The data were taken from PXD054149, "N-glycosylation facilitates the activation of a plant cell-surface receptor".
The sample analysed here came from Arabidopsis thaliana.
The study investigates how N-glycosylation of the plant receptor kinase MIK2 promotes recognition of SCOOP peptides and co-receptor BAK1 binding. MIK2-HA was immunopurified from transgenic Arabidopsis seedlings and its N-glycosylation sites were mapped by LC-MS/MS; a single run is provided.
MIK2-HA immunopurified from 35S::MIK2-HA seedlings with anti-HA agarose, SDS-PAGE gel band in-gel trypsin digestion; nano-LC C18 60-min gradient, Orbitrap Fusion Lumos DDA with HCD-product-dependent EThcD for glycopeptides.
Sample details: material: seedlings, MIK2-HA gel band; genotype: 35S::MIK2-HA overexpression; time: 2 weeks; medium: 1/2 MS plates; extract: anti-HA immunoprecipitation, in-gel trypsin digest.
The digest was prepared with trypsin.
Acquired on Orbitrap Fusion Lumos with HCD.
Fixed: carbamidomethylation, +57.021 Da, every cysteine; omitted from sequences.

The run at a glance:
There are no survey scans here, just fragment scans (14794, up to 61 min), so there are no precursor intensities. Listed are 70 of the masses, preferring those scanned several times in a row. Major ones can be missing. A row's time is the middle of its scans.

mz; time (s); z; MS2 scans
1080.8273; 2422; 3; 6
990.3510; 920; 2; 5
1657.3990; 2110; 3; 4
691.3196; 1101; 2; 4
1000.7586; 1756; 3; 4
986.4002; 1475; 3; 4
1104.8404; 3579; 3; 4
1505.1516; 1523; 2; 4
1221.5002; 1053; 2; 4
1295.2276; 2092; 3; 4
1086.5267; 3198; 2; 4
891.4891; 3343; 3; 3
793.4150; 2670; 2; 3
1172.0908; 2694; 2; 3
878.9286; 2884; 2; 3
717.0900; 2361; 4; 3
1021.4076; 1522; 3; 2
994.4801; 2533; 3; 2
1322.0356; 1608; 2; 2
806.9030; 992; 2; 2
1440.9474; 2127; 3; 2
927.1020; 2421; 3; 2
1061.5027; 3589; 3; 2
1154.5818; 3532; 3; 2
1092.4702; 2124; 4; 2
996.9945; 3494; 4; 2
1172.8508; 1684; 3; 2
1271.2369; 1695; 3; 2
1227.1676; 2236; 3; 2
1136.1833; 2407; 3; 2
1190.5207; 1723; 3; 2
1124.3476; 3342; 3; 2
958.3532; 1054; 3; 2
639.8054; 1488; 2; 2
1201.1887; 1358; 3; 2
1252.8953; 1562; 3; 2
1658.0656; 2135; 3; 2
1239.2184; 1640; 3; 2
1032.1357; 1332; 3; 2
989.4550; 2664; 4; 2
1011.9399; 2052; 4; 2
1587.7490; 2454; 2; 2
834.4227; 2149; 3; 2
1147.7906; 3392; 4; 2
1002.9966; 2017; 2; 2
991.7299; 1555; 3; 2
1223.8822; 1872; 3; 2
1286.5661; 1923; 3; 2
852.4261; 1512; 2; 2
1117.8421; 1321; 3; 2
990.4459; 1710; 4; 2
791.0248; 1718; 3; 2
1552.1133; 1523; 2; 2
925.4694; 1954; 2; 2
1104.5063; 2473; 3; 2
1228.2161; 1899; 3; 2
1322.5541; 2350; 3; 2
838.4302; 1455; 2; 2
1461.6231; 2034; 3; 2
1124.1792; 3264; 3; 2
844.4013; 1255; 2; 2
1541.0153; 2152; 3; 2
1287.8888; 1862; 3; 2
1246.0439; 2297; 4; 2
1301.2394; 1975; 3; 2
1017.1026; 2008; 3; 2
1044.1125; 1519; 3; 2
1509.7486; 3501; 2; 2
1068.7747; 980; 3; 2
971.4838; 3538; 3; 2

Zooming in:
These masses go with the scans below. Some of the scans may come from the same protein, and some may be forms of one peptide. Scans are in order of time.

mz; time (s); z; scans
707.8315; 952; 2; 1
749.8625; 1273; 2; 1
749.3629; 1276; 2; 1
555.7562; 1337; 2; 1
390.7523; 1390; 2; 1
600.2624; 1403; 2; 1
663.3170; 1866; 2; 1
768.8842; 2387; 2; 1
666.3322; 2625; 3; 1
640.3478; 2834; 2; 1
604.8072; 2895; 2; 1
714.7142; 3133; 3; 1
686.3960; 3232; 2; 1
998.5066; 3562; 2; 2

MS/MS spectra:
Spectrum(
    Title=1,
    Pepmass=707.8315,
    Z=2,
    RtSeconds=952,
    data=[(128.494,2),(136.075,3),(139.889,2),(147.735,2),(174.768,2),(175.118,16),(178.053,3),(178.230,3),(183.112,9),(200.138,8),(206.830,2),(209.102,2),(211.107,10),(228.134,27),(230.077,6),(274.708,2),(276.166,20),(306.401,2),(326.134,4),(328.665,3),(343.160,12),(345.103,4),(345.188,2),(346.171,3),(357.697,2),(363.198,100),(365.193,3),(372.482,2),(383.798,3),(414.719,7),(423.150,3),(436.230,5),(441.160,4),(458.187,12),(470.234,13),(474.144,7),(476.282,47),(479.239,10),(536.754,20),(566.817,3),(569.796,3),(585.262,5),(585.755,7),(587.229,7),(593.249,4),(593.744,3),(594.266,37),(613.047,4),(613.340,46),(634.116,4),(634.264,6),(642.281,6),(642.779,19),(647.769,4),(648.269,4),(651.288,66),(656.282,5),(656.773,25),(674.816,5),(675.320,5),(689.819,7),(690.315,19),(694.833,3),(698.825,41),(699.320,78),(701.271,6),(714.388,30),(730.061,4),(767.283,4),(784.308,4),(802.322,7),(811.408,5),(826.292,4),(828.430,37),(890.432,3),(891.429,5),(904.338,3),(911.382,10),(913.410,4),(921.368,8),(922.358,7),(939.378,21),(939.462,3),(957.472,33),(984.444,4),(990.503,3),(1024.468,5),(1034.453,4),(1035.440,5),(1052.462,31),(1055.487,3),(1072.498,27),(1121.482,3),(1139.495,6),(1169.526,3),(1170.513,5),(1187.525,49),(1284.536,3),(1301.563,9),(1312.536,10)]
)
Candidates:
  LNDDENTHISTR - 99%
Marked peaks:
  363.198 y3
  699.320 p-NH3^2+
  651.288 y11^2+
  1187.525 y10
  476.282 y4
  613.340 y5
  698.825 p-H2O^2+
  594.266 y10^2+
  828.430 y7
  957.472 y8
  1052.462 b9
  714.388 y6
  228.134 b2
  1072.498 y9
  939.378 b8
  276.166 y2
  536.754 y9^2+
  642.779 y11-NH3^2+
  175.118 y1
  470.234 y8-H2O^2+
  458.187 b4
  343.160 b3
  211.107 b2-NH3
  479.239 y8^2+
  911.382 a8
  1301.563 y11
  200.138 a2
  921.368 b8-H2O
  587.229 b5
  474.144 int NDDE
  802.322 b7
  585.755 y10-NH3^2+
  414.719 y7^2+
  922.358 b8-NH3
  642.281 y11-H2O^2+
  1139.495 b10
  230.077 int ND
  701.271 b6
  1024.468 a9
  585.262 y10-H2O^2+
  1035.440 b9-NH3
  811.408 y7-NH3
  326.134 b3-NH3
  345.103 int NDD
  441.160 b4-NH3
  1034.453 b9-H2O
  784.308 b7-H2O
  1121.482 b10-H2O
  1284.536 y11-NH3
  939.462 y8-H2O
  346.171 y3-NH3
  357.697 y6^2+
  345.188 y3-H2O

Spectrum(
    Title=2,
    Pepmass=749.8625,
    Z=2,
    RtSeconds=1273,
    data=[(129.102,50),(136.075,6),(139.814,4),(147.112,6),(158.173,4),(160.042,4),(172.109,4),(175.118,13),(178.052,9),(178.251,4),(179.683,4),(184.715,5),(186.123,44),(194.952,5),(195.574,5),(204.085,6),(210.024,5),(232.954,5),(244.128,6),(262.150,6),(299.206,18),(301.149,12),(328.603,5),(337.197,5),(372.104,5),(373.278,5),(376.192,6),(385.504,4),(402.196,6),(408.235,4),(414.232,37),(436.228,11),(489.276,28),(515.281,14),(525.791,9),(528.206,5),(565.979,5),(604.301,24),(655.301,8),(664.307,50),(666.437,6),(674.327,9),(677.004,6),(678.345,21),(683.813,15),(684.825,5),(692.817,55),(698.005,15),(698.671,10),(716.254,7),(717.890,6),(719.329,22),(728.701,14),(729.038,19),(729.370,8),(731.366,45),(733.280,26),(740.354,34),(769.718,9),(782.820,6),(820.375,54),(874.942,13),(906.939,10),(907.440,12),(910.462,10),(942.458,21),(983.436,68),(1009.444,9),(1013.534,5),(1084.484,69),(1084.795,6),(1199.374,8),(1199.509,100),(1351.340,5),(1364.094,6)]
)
Candidates:
  IGKDTYTDDLNSR with an M+1 precursor - 99%
Marked peaks:
  1199.509 y10
  1084.484 y9
  983.436 y8
  692.817 y12^2+
  820.375 y7
  664.307 y11^2+
  186.123 int GK
  414.232 b4
  740.354 p-H2O^2+
  489.276 y4
  604.301 y5
  719.329 y6
  678.345 b6
  299.206 b3
  683.813 y12-H2O^2+
  515.281 b5
  175.118 y1
  301.149 int GKD
  1009.444 b9
  655.301 y11-H2O^2+
  244.128 int KD
  376.192 y3
  402.196 int GKDT
  262.150 y2
  136.075 imm Y

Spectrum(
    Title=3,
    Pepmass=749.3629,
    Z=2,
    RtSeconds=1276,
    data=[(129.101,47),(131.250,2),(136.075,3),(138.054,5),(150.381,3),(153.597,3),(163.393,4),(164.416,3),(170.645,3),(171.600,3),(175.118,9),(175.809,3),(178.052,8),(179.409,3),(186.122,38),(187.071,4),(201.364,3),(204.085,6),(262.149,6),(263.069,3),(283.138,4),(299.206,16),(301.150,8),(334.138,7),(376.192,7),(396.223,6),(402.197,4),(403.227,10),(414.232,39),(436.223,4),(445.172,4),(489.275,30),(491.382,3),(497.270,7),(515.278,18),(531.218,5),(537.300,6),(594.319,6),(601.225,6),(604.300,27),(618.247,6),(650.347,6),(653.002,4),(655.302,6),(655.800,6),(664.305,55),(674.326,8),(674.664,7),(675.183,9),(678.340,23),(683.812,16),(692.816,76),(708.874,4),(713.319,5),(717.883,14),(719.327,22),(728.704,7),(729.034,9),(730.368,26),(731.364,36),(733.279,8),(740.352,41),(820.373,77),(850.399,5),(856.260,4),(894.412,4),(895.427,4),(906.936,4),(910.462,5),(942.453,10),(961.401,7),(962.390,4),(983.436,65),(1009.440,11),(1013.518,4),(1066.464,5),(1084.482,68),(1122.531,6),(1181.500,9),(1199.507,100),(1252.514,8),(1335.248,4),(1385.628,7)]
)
Candidates:
  IGKDTYTDDLNSR - 99%
Marked peaks:
  1199.507 y10
  820.373 y7
  692.816 y12^2+
  1084.482 y9
  983.436 y8
  664.305 y11^2+
  740.352 p-H2O^2+
  414.232 b4
  186.122 int GK
  489.275 y4
  604.300 y5
  678.340 b6
  719.327 y6
  515.278 b5
  683.812 y12-H2O^2+
  299.206 b3
  1009.440 b9
  175.118 y1
  1181.500 y10-H2O
  301.150 int GKD
  376.192 y3
  497.270 b5-H2O
  655.800 y11-H2O^2+ 13C
  655.302 y11-H2O^2+
  650.347 a6
  262.149 y2
  396.223 b4-H2O
  1122.531 b10
  1066.464 y9-H2O
  402.197 int GKDT
  894.412 b8
  136.075 imm Y

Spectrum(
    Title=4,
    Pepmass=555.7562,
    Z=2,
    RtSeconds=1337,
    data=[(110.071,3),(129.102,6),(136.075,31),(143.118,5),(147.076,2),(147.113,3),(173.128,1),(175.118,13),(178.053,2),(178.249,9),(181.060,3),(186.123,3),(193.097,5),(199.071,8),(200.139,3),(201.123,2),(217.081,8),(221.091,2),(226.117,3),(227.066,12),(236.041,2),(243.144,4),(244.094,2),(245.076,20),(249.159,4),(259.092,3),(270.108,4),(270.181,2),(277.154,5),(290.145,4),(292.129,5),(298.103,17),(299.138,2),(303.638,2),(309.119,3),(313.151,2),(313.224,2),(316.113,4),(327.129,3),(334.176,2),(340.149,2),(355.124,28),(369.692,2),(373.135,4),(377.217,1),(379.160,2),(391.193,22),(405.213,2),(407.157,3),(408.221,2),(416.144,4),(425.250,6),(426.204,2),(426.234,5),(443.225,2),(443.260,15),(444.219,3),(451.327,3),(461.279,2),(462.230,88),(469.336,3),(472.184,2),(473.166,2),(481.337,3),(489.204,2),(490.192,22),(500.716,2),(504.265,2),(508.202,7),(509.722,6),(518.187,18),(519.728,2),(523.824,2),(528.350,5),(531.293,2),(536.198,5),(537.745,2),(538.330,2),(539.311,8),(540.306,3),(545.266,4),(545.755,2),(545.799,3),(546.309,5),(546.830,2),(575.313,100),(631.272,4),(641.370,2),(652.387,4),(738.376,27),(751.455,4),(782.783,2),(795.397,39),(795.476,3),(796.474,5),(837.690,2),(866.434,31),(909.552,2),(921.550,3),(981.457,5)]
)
Candidates:
  EDAGYLATDR - 99%
Marked peaks:
  575.313 y5
  462.230 y4
  795.397 y7
  136.075 imm Y
  866.434 y8
  355.124 b4-H2O
  738.376 y6
  391.193 y3
  245.076 b2
  518.187 b5-H2O
  298.103 b3-H2O
  175.118 y1
  227.066 b2-H2O
  217.081 a2
  508.202 a5
  536.198 b5
  193.097 int GY-CO
  981.457 y9
  277.154 int YL
  292.129 int AGY
  290.145 y2
  249.159 int YL-CO
  373.135 b4
  316.113 b3
  631.272 b6-H2O
  407.157 int DAGY
  444.219 y4-H2O
  221.091 int GY
  369.692 y6^2+
  405.213 int AGYL
  334.176 int GYL
  244.094 int DAG

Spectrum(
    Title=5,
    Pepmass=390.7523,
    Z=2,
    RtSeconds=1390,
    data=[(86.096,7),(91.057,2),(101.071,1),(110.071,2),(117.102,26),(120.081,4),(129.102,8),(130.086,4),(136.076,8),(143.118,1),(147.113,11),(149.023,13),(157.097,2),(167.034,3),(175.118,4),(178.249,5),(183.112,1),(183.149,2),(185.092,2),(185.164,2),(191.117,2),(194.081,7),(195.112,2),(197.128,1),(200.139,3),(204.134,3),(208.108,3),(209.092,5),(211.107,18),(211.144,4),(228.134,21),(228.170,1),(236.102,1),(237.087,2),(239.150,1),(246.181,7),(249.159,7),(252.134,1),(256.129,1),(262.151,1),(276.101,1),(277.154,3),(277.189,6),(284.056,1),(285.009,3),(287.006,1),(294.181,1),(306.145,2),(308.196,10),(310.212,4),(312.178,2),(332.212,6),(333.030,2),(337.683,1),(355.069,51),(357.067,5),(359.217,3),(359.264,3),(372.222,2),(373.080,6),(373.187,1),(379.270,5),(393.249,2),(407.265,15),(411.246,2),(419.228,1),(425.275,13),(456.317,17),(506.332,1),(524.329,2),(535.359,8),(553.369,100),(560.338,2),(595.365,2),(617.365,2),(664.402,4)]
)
Candidates:
  VQPPLVK - 98%
Marked peaks:
  553.369 y5
  228.134 b2
  211.107 b2-NH3
  456.317 y4
  407.265 int PPLV
  147.113 y1
  308.196 int PPL
  129.102 y1-H2O
  86.096 imm L/I
  246.181 y2
  277.189 y5^2+
  664.402 y6-NH3
  211.144 int PL
  130.086 y1-NH3
  310.212 int PLV
  359.264 y3
  200.139 a2
  195.112 int PP
  183.149 int PL-CO
  617.365 b6-NH3
  101.071 imm Q
  228.170 y2-H2O

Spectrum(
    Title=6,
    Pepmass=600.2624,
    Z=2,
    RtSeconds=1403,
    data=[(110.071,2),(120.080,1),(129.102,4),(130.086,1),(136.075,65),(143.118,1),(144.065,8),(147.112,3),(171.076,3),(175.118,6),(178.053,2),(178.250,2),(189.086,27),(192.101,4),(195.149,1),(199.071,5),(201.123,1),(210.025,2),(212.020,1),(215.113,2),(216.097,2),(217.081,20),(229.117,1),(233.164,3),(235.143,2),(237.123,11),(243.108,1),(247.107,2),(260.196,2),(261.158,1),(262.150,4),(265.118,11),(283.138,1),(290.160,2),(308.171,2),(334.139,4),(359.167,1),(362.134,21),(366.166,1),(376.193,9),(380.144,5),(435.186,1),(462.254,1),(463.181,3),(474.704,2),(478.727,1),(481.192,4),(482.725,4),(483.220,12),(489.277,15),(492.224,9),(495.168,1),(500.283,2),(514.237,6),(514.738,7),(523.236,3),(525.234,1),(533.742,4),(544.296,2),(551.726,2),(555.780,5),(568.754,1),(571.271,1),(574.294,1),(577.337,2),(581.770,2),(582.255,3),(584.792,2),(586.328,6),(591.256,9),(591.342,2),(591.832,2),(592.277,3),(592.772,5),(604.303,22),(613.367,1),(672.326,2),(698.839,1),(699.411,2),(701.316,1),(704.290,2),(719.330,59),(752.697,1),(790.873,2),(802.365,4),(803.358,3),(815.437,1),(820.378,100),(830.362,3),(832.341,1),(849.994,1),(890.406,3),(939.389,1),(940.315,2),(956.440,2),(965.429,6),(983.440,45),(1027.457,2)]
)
Against scan 3, the neutral mass is about 298.20 Da lighter. The peaks in common include scan 3's y1, y2, y3, y4, y5, y6, y7 and y8. Shifted by that mass: that scan's b5 to 217.081 (b2 here), b6 to 380.144 (b3 here).
Candidates:
  DTYTDDLNSR - 99%
Marked peaks:
  820.378 y7
  136.075 imm Y
  719.330 y6
  983.440 y8
  189.086 a2
  604.303 y5
  362.134 b3-H2O
  217.081 b2
  489.277 y4
  483.220 y8-H2O^2+
  237.123 int TY-CO
  265.118 int TY
  376.193 y3
  492.224 y8^2+
  591.256 p-H2O^2+
  175.118 y1
  965.429 y8-H2O
  380.144 b3
  199.071 b2-H2O
  802.365 y7-H2O
  262.150 y2
  481.192 b4
  533.742 y9-H2O^2+
  463.181 b4-H2O
  803.358 y7-NH3
  247.107 int TY-H2O
  495.168 int YTDD
  359.167 y3-NH3
  366.166 int TYT
  229.117 int DL
  201.123 int DL-CO
  701.316 y6-H2O

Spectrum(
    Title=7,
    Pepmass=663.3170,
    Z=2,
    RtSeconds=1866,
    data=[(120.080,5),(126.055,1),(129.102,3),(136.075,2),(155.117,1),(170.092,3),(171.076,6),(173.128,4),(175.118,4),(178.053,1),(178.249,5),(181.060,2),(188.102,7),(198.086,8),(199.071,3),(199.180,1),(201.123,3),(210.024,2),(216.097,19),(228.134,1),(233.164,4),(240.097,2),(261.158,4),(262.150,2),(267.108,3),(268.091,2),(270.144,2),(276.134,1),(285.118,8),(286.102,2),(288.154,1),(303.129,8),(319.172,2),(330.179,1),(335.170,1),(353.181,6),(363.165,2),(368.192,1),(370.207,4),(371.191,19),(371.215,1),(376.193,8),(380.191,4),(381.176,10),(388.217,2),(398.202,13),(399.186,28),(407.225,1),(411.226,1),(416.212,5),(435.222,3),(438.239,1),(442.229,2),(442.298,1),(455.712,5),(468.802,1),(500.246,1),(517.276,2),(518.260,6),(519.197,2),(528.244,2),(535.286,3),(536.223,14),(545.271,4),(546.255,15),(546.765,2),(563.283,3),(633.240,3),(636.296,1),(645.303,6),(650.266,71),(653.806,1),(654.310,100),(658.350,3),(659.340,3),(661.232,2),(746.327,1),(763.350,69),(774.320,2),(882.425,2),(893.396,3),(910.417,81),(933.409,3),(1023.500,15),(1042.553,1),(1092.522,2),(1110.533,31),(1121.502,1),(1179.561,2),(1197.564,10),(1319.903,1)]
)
Candidates:
  QSSLFINCGGSR - 99%
Marked peaks:
  654.310 p-H2O^2+
  910.417 y8
  650.266 y6
  763.350 y7
  1110.533 y10
  399.186 b4-NH3
  216.097 b2
  546.255 b5-NH3
  1023.500 y9
  536.223 y5
  398.202 b4-H2O
  1197.564 y11
  285.118 b3-H2O
  376.193 y4
  198.086 b2-H2O
  303.129 b3
  188.102 a2
  120.080 imm F
  416.212 b4
  455.712 y8^2+
  545.271 b5-H2O
  173.128 int SL-CO
  261.158 int LF
  233.164 int LF-CO
  175.118 y1
  563.283 b5
  199.071 b2-NH3
  633.240 y6-NH3
  893.396 y8-NH3
  658.350 b6-H2O
  435.222 int SSLF
  659.340 b6-NH3
  933.409 b8-NH3
  535.286 a5
  201.123 int SL
  388.217 a4
  319.172 y3
  262.150 y2
  286.102 b3-NH3
  546.765 y10-H2O^2+
  270.144 int SSL-H2O
  1092.522 y10-H2O
  519.197 y5-NH3
  1179.561 y11-H2O
  746.327 y7-NH3
  288.154 int SSL
  228.134 int IN

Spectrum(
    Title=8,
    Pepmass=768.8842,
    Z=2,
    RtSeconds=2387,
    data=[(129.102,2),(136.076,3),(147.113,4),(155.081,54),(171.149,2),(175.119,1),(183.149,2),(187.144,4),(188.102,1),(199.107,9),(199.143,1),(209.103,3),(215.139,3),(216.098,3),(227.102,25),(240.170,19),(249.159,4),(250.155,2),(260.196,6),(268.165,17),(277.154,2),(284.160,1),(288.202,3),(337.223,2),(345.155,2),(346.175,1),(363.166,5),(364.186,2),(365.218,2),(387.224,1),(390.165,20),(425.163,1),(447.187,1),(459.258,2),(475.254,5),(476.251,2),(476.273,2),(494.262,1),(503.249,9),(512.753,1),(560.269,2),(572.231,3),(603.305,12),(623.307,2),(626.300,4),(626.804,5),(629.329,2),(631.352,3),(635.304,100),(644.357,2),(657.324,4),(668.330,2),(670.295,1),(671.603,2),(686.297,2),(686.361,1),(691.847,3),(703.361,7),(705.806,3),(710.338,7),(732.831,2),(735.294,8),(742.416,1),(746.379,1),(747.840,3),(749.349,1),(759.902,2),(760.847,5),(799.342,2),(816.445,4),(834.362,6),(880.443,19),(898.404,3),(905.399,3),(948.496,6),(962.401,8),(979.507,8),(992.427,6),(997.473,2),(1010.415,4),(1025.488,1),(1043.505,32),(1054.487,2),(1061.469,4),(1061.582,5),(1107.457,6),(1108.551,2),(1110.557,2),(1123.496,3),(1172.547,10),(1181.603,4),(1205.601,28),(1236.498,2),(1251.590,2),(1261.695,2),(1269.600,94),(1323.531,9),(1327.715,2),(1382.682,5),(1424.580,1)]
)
Candidates:
  GPIPEYIGSM[+15.9949]SELK - 99%
Marked peaks:
  635.304 y11^2+
  1269.600 y11
  155.081 b2
  1043.505 y9
  1205.601 y11-CH4SO
  227.102 int PE
  390.165 int PEY
  240.170 a3
  880.443 y8
  268.165 b3
  603.305 y11-CH4SO^2+
  1172.547 y10
  199.107 int PE-CO
  503.249 int IPEY
  979.507 y9-CH4SO
  710.338 y6
  703.361 y7-CH4SO
  260.196 y2
  1382.682 y12
  626.804 y11-H2O^2+ 13C
  816.445 y8-CH4SO
  249.159 int YI-CO
  147.113 y1
  657.324 b6
  626.300 y11-H2O^2+
  136.076 imm Y
  691.847 y12^2+
  1108.551 y10-CH4SO
  129.102 y1-H2O
  476.251 b5-H2O
  277.154 int YI
  629.329 a6
  1251.590 y11-H2O
  623.307 y5
  365.218 b4
  250.155 b3-H2O
  476.273 y4
  337.223 a4
  560.269 int PEYIG
  494.262 b5
  749.349 y7-H2O
  1025.488 y9-H2O

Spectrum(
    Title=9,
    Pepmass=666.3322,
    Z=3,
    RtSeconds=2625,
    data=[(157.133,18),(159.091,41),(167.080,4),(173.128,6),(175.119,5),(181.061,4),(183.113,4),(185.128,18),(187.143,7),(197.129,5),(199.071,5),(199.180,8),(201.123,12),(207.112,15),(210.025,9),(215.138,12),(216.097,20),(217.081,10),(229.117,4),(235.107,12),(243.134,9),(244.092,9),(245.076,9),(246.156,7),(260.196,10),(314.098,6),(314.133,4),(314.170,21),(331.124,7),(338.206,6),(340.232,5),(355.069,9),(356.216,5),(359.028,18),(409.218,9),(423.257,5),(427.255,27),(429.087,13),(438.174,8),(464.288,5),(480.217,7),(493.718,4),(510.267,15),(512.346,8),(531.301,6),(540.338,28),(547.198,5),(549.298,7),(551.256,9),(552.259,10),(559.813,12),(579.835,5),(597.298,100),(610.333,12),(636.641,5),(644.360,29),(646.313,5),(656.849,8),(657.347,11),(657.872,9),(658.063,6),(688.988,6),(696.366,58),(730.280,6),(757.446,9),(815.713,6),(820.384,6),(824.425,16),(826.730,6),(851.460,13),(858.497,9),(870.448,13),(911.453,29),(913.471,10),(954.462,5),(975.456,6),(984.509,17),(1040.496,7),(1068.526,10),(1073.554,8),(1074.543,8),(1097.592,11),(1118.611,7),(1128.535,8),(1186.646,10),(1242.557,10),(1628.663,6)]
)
Candidates:
  ALELLSQDSESQVSTYAR - 99%
Marked peaks:
  597.298 y5
  696.366 y6
  911.453 y8
  540.338 b5
  427.255 b4
  314.170 b3
  157.133 a2
  185.128 b2
  824.425 y7
  510.267 y4
  870.448 b8
  1068.526 b10-H2O
  1242.557 y11
  409.218 y3
  512.346 a5
  331.124 int SQD
  246.156 y2
  1040.496 y9
  338.206 int LEL-H2O
  175.119 y1
  954.462 y17-H2O^2+
  356.216 int LEL

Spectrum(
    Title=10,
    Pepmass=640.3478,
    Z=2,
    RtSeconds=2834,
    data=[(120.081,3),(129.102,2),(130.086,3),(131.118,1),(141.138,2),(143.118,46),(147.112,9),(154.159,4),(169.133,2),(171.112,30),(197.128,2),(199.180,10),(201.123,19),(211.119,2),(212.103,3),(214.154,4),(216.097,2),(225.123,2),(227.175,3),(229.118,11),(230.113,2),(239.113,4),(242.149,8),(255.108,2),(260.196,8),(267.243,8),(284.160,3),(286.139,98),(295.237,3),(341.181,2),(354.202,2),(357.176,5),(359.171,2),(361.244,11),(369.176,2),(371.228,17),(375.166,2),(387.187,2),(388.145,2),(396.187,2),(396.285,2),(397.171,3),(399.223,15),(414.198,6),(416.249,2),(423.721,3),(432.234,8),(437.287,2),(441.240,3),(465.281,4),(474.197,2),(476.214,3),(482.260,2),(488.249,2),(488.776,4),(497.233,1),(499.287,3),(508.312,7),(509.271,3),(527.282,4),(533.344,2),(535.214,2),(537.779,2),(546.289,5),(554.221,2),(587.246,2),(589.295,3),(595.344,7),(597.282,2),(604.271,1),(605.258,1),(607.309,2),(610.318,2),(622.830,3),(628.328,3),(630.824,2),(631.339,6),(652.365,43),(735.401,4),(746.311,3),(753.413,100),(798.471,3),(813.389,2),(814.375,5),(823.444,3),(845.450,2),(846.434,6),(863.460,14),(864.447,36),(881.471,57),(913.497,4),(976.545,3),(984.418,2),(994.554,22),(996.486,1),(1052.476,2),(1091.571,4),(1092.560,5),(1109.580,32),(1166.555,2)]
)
Candidates:
  GLDLQTGSFTLK - 99%
Marked peaks:
  753.413 y7
  286.139 b3
  881.471 y8
  143.118 a2
  652.365 y6
  864.447 y8-NH3
  1109.580 y10
  171.112 b2
  994.554 y9
  201.123 int LD-CO
  371.228 a4
  399.223 b4
  863.460 y8-H2O
  361.244 y3
  229.118 int LD
  147.112 y1
  242.149 int LQ
  432.234 y8-H2O^2+
  260.196 y2
  508.312 y4
  595.344 y5
  631.339 p-H2O^2+
  1092.560 y10-NH3
  357.176 int DLQ
  546.289 y10-H2O^2+
  527.282 b5
  1091.571 y10-H2O
  735.401 y7-H2O
  214.154 int LQ-CO
  488.776 y9-H2O^2+
  499.287 a5
  212.103 int QT-H2O
  628.328 b6
  976.545 y9-H2O
  509.271 b5-H2O
  120.081 imm F
  130.086 y1-NH3
  441.240 y8^2+
  129.102 y1-H2O
  610.318 b6-H2O
  230.113 int QT

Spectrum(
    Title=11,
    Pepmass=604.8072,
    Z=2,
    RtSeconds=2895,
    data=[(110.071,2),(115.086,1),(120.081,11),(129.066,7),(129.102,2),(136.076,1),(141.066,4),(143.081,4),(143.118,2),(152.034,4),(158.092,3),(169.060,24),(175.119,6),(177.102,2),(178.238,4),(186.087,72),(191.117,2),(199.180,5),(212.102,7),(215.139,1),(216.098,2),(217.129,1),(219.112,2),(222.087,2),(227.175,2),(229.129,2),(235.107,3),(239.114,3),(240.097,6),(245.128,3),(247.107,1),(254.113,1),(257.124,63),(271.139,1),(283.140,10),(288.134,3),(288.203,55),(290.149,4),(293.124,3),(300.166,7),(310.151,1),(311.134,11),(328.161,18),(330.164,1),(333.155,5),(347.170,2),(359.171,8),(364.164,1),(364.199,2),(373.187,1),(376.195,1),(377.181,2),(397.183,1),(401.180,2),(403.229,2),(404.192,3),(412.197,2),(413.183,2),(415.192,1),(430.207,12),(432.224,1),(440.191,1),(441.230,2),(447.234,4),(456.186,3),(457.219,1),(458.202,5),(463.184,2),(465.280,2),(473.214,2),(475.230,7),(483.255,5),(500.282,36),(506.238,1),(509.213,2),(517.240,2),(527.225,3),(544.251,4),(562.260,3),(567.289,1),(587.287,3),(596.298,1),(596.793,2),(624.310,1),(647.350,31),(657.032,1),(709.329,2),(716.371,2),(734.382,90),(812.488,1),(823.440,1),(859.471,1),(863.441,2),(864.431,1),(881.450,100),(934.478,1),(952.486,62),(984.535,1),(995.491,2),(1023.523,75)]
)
Candidates:
  GQAAFSFPDLR - 99%
Marked peaks:
  881.450 y7
  734.382 y6
  1023.523 y9
  186.087 b2
  257.124 b3
  952.486 y8
  288.203 y2
  500.282 y4
  647.350 y5
  169.060 b2-NH3
  328.161 b4
  311.134 b4-NH3
  120.081 imm F
  475.230 b5
  300.166 a4
  175.119 y1
  240.097 b3-NH3
  483.255 y4-NH3
  458.202 b5-NH3
  290.149 int AAF
  447.234 a5
  544.251 b6-H2O
  143.081 int AA
  239.114 b3-H2O
  245.128 int FP
  562.260 b6
  158.092 a2
  235.107 int FS
  403.229 y3
  863.441 y7-H2O
  716.371 y6-H2O
  709.329 b7
  219.112 int AF
  441.230 y7^2+
  377.181 int AAFS
  229.129 a3
  191.117 int AF-CO
  934.478 y8-H2O
  432.224 y7-H2O^2+
  310.151 b4-H2O
  457.219 b5-H2O
  115.086 int AA-CO
  567.289 y10-H2O^2+
  596.298 p-NH3^2+
  271.139 int QAA
  864.431 y7-NH3

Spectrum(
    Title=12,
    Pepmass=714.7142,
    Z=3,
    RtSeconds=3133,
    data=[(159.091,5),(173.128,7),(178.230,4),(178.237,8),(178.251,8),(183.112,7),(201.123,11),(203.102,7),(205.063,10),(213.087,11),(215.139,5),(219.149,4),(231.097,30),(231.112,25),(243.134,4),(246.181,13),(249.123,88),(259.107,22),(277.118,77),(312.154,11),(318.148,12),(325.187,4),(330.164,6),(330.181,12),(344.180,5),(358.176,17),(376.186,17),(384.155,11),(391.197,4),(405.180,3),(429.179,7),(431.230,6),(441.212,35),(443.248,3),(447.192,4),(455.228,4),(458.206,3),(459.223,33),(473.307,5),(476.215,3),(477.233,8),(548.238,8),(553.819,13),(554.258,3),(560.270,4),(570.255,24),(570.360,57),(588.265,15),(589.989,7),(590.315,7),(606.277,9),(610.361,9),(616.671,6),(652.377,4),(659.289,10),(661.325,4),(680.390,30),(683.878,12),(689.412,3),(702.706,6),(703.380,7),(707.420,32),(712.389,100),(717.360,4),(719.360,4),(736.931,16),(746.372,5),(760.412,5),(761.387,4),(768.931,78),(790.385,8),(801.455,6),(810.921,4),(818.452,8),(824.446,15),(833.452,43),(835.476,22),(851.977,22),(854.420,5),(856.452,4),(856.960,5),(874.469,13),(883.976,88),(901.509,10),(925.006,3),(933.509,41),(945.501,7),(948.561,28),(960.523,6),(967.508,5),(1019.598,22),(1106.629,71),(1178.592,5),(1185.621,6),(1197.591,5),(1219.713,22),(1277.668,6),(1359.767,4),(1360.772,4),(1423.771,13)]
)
Candidates:
  EFVTEIGM[+15.9949]ISALQHPNLVK - 99%
Marked peaks:
  712.389 y13^2+
  249.123 a2
  883.976 y16^2+
  768.931 y14^2+
  277.118 b2
  1106.629 y10
  570.360 y5
  833.452 y15^2+
  933.509 y17^2+
  459.223 b4-H2O
  707.420 y6
  680.390 y13-CH4SO^2+
  231.097 int TE
  948.561 y8
  1019.598 y9
  835.476 y7
  259.107 b2-H2O
  1219.713 y11
  851.977 y16-CH4SO^2+
  358.176 b3-H2O
  376.186 b3
  736.931 y14-CH4SO^2+
  588.265 b5-H2O
  824.446 y15-H2O^2+
  1423.771 y13
  246.181 y2
  553.819 y10^2+
  683.878 y12^2+
  318.148 int IGM[+15.9949]
  213.087 int TE-H2O
  201.123 int VT
  312.154 int VTE-H2O
  205.063 int GM[+15.9949]
  901.509 y17-CH4SO^2+
  610.361 y11^2+
  606.277 b5
  818.452 y7-NH3
  477.233 b4
  173.128 int VT-CO
  703.380 y13-H2O^2+
  203.102 int TE-CO
  183.112 int VT-H2O
  330.164 int VTE
  801.455 y15-CH4SO^2+
  431.230 int IGM[+15.9949]I
  215.139 int EI-CO
  344.180 int TEI
  760.412 y14-NH3^2+
  473.307 y4
  243.134 int EI
  1360.772 y13-CH4SO 13C
  447.192 int EIGM[+15.9949]
  325.187 int PNL
  1359.767 y13-CH4SO
  719.360 b6
  443.248 int VTEI
  405.180 int GM[+15.9949]IS

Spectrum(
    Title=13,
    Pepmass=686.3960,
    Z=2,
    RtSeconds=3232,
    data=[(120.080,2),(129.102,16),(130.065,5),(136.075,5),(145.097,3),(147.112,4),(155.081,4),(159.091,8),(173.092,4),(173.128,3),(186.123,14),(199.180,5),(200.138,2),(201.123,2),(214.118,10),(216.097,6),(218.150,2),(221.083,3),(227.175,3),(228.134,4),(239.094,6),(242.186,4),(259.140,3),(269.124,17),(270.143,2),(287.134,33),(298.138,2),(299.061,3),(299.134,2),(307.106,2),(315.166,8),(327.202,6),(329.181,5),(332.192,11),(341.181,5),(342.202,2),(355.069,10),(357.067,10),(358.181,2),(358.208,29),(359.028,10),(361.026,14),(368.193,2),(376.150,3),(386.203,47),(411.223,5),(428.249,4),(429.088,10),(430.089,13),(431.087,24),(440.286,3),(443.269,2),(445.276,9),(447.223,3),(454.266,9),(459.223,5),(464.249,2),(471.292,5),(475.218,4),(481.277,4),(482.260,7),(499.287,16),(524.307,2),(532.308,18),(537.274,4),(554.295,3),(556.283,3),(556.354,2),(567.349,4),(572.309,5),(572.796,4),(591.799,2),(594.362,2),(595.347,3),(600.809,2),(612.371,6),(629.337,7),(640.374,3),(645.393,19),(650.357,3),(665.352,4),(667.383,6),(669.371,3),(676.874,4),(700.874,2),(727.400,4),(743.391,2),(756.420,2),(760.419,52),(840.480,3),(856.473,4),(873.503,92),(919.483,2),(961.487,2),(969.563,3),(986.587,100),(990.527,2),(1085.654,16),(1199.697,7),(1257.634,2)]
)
Candidates:
  ATNVLLDLSLNAK - 99%
Marked peaks:
  986.587 y9
  873.503 y8
  760.419 y7
  386.203 b4
  287.134 b3
  358.208 a4
  645.393 y6
  532.308 y5
  269.124 b3-H2O
  1085.654 y10
  499.287 b5
  129.102 y1-H2O
  186.123 int NV-CO
  332.192 y3
  214.118 int NV
  445.276 y4
  315.166 y3-NH3
  482.260 b5-NH3
  1199.697 y11
  216.097 int TN
  327.202 int NVL
  612.371 b6
  471.292 a5
  199.180 int LL-CO
  856.473 y8-NH3
  727.400 b7
  147.112 y1
  173.092 b2
  428.249 y4-NH3
  155.081 b2-H2O
  228.134 int LN
  481.277 b5-H2O
  840.480 b8
  145.097 a2
  259.140 a3
  227.175 int LL
  440.286 int NVLL
  969.563 y9-NH3
  595.347 b6-NH3
  368.193 b4-H2O
  743.391 y7-NH3
  342.202 int LLD
  218.150 y2
  200.138 y2-H2O
  201.123 y2-NH3
  594.362 b6-H2O

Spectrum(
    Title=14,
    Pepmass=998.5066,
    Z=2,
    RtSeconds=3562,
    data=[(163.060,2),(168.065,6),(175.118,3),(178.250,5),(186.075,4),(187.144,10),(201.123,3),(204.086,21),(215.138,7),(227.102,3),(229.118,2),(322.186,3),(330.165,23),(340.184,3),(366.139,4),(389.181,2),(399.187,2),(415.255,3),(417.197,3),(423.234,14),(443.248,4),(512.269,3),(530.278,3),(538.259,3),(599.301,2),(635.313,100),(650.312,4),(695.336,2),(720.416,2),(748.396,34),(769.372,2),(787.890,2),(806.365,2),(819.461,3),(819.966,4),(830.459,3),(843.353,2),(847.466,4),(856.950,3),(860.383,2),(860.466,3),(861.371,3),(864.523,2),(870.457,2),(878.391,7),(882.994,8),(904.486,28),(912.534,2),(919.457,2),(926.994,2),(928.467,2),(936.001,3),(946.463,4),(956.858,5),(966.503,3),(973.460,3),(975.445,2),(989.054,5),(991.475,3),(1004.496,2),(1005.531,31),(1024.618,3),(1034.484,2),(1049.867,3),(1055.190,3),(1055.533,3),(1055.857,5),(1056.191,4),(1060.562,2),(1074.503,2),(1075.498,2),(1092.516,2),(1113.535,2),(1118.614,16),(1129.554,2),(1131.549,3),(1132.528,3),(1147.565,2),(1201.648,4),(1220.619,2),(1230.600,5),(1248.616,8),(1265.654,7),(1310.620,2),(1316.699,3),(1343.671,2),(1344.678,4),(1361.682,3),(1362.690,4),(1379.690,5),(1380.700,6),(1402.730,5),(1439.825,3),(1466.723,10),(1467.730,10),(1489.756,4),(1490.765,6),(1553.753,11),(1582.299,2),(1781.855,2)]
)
Candidates:
  TLDLSSNM[+15.9949]LTGVIPDTFR - 99%
Marked peaks:
  635.313 y5
  748.396 y6
  1005.531 y9
  904.486 y8
  330.165 b3
  1118.614 y10
  423.234 y3
  1553.753 y14
  1467.730 y13 13C
  1466.723 y13
  187.144 a2
  1248.616 b12
  878.391 b8
  215.138 b2
  1265.654 y11
  1380.700 y12 13C
  1490.765 y14-CH4SO 13C
  1379.690 y12
  1402.730 y13-CH4SO
  1230.600 b12-H2O
  1489.756 y14-CH4SO
  443.248 b4
  1362.690 b13 13C
  1201.648 y11-CH4SO
  1344.678 b13-NH3
  847.466 y7
  538.259 y4
  991.475 b9
  1361.682 b13
  175.118 y1
  415.255 a4
  201.123 int LS
  1132.528 b11-NH3
  973.460 b9-H2O
  530.278 b5
  966.503 p-CH4SO^2+
  861.371 b8-NH3
  512.269 b5-H2O
  322.186 y2
  860.383 b8-H2O
  1075.498 b10-NH3
  1220.619 a12
  1074.503 b10-H2O
  1092.516 b10
  1781.855 y16
  1343.671 b13-H2O
  229.118 int LD
  599.301 b6-H2O

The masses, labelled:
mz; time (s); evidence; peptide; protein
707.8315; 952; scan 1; LNDDENTHISTR; At1g53430
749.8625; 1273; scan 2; IGKDTYTDDLNSR with an M+1 precursor; At1g53430
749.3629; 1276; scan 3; IGKDTYTDDLNSR; At1g53430
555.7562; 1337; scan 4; EDAGYLATDR; At1g53430
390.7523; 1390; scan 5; VQPPLVK; At1g53430 (or a close relative)
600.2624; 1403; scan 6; DTYTDDLNSR; At1g53430
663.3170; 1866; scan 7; QSSLFINCGGSR; At1g53430
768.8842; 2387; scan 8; GPIPEYIGSM[+15.9949]SELK; At1g53430
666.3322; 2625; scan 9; ALELLSQDSESQVSTYAR; At1g53430
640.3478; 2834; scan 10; GLDLQTGSFTLK; At1g53430 (or a close relative)
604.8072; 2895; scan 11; GQAAFSFPDLR; At1g53430
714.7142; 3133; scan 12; EFVTEIGM[+15.9949]ISALQHPNLVK; At1g53430 (or a close relative)
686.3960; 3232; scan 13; ATNVLLDLSLNAK; At1g53430 (or a close relative)
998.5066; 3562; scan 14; TLDLSSNM[+15.9949]LTGVIPDTFR; At1g53430

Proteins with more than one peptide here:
- Scans 1, 2, 3, 4, 5, 6, 7, 8, 9, 10, 11, 12, 13 and 14: 13 peptides of Probable LRR receptor-like serine/threonine-protein kinase At1g53430 (At1g53430, C0LGG8). These scans cover residues 269-279, 296-327, 407-418, 421-433, 457-466, 649-660, 709-727, 798-810, 819-830, 946-952 and 967-984 of its 1038 residues. 4 of the peptides could also come from a close relative.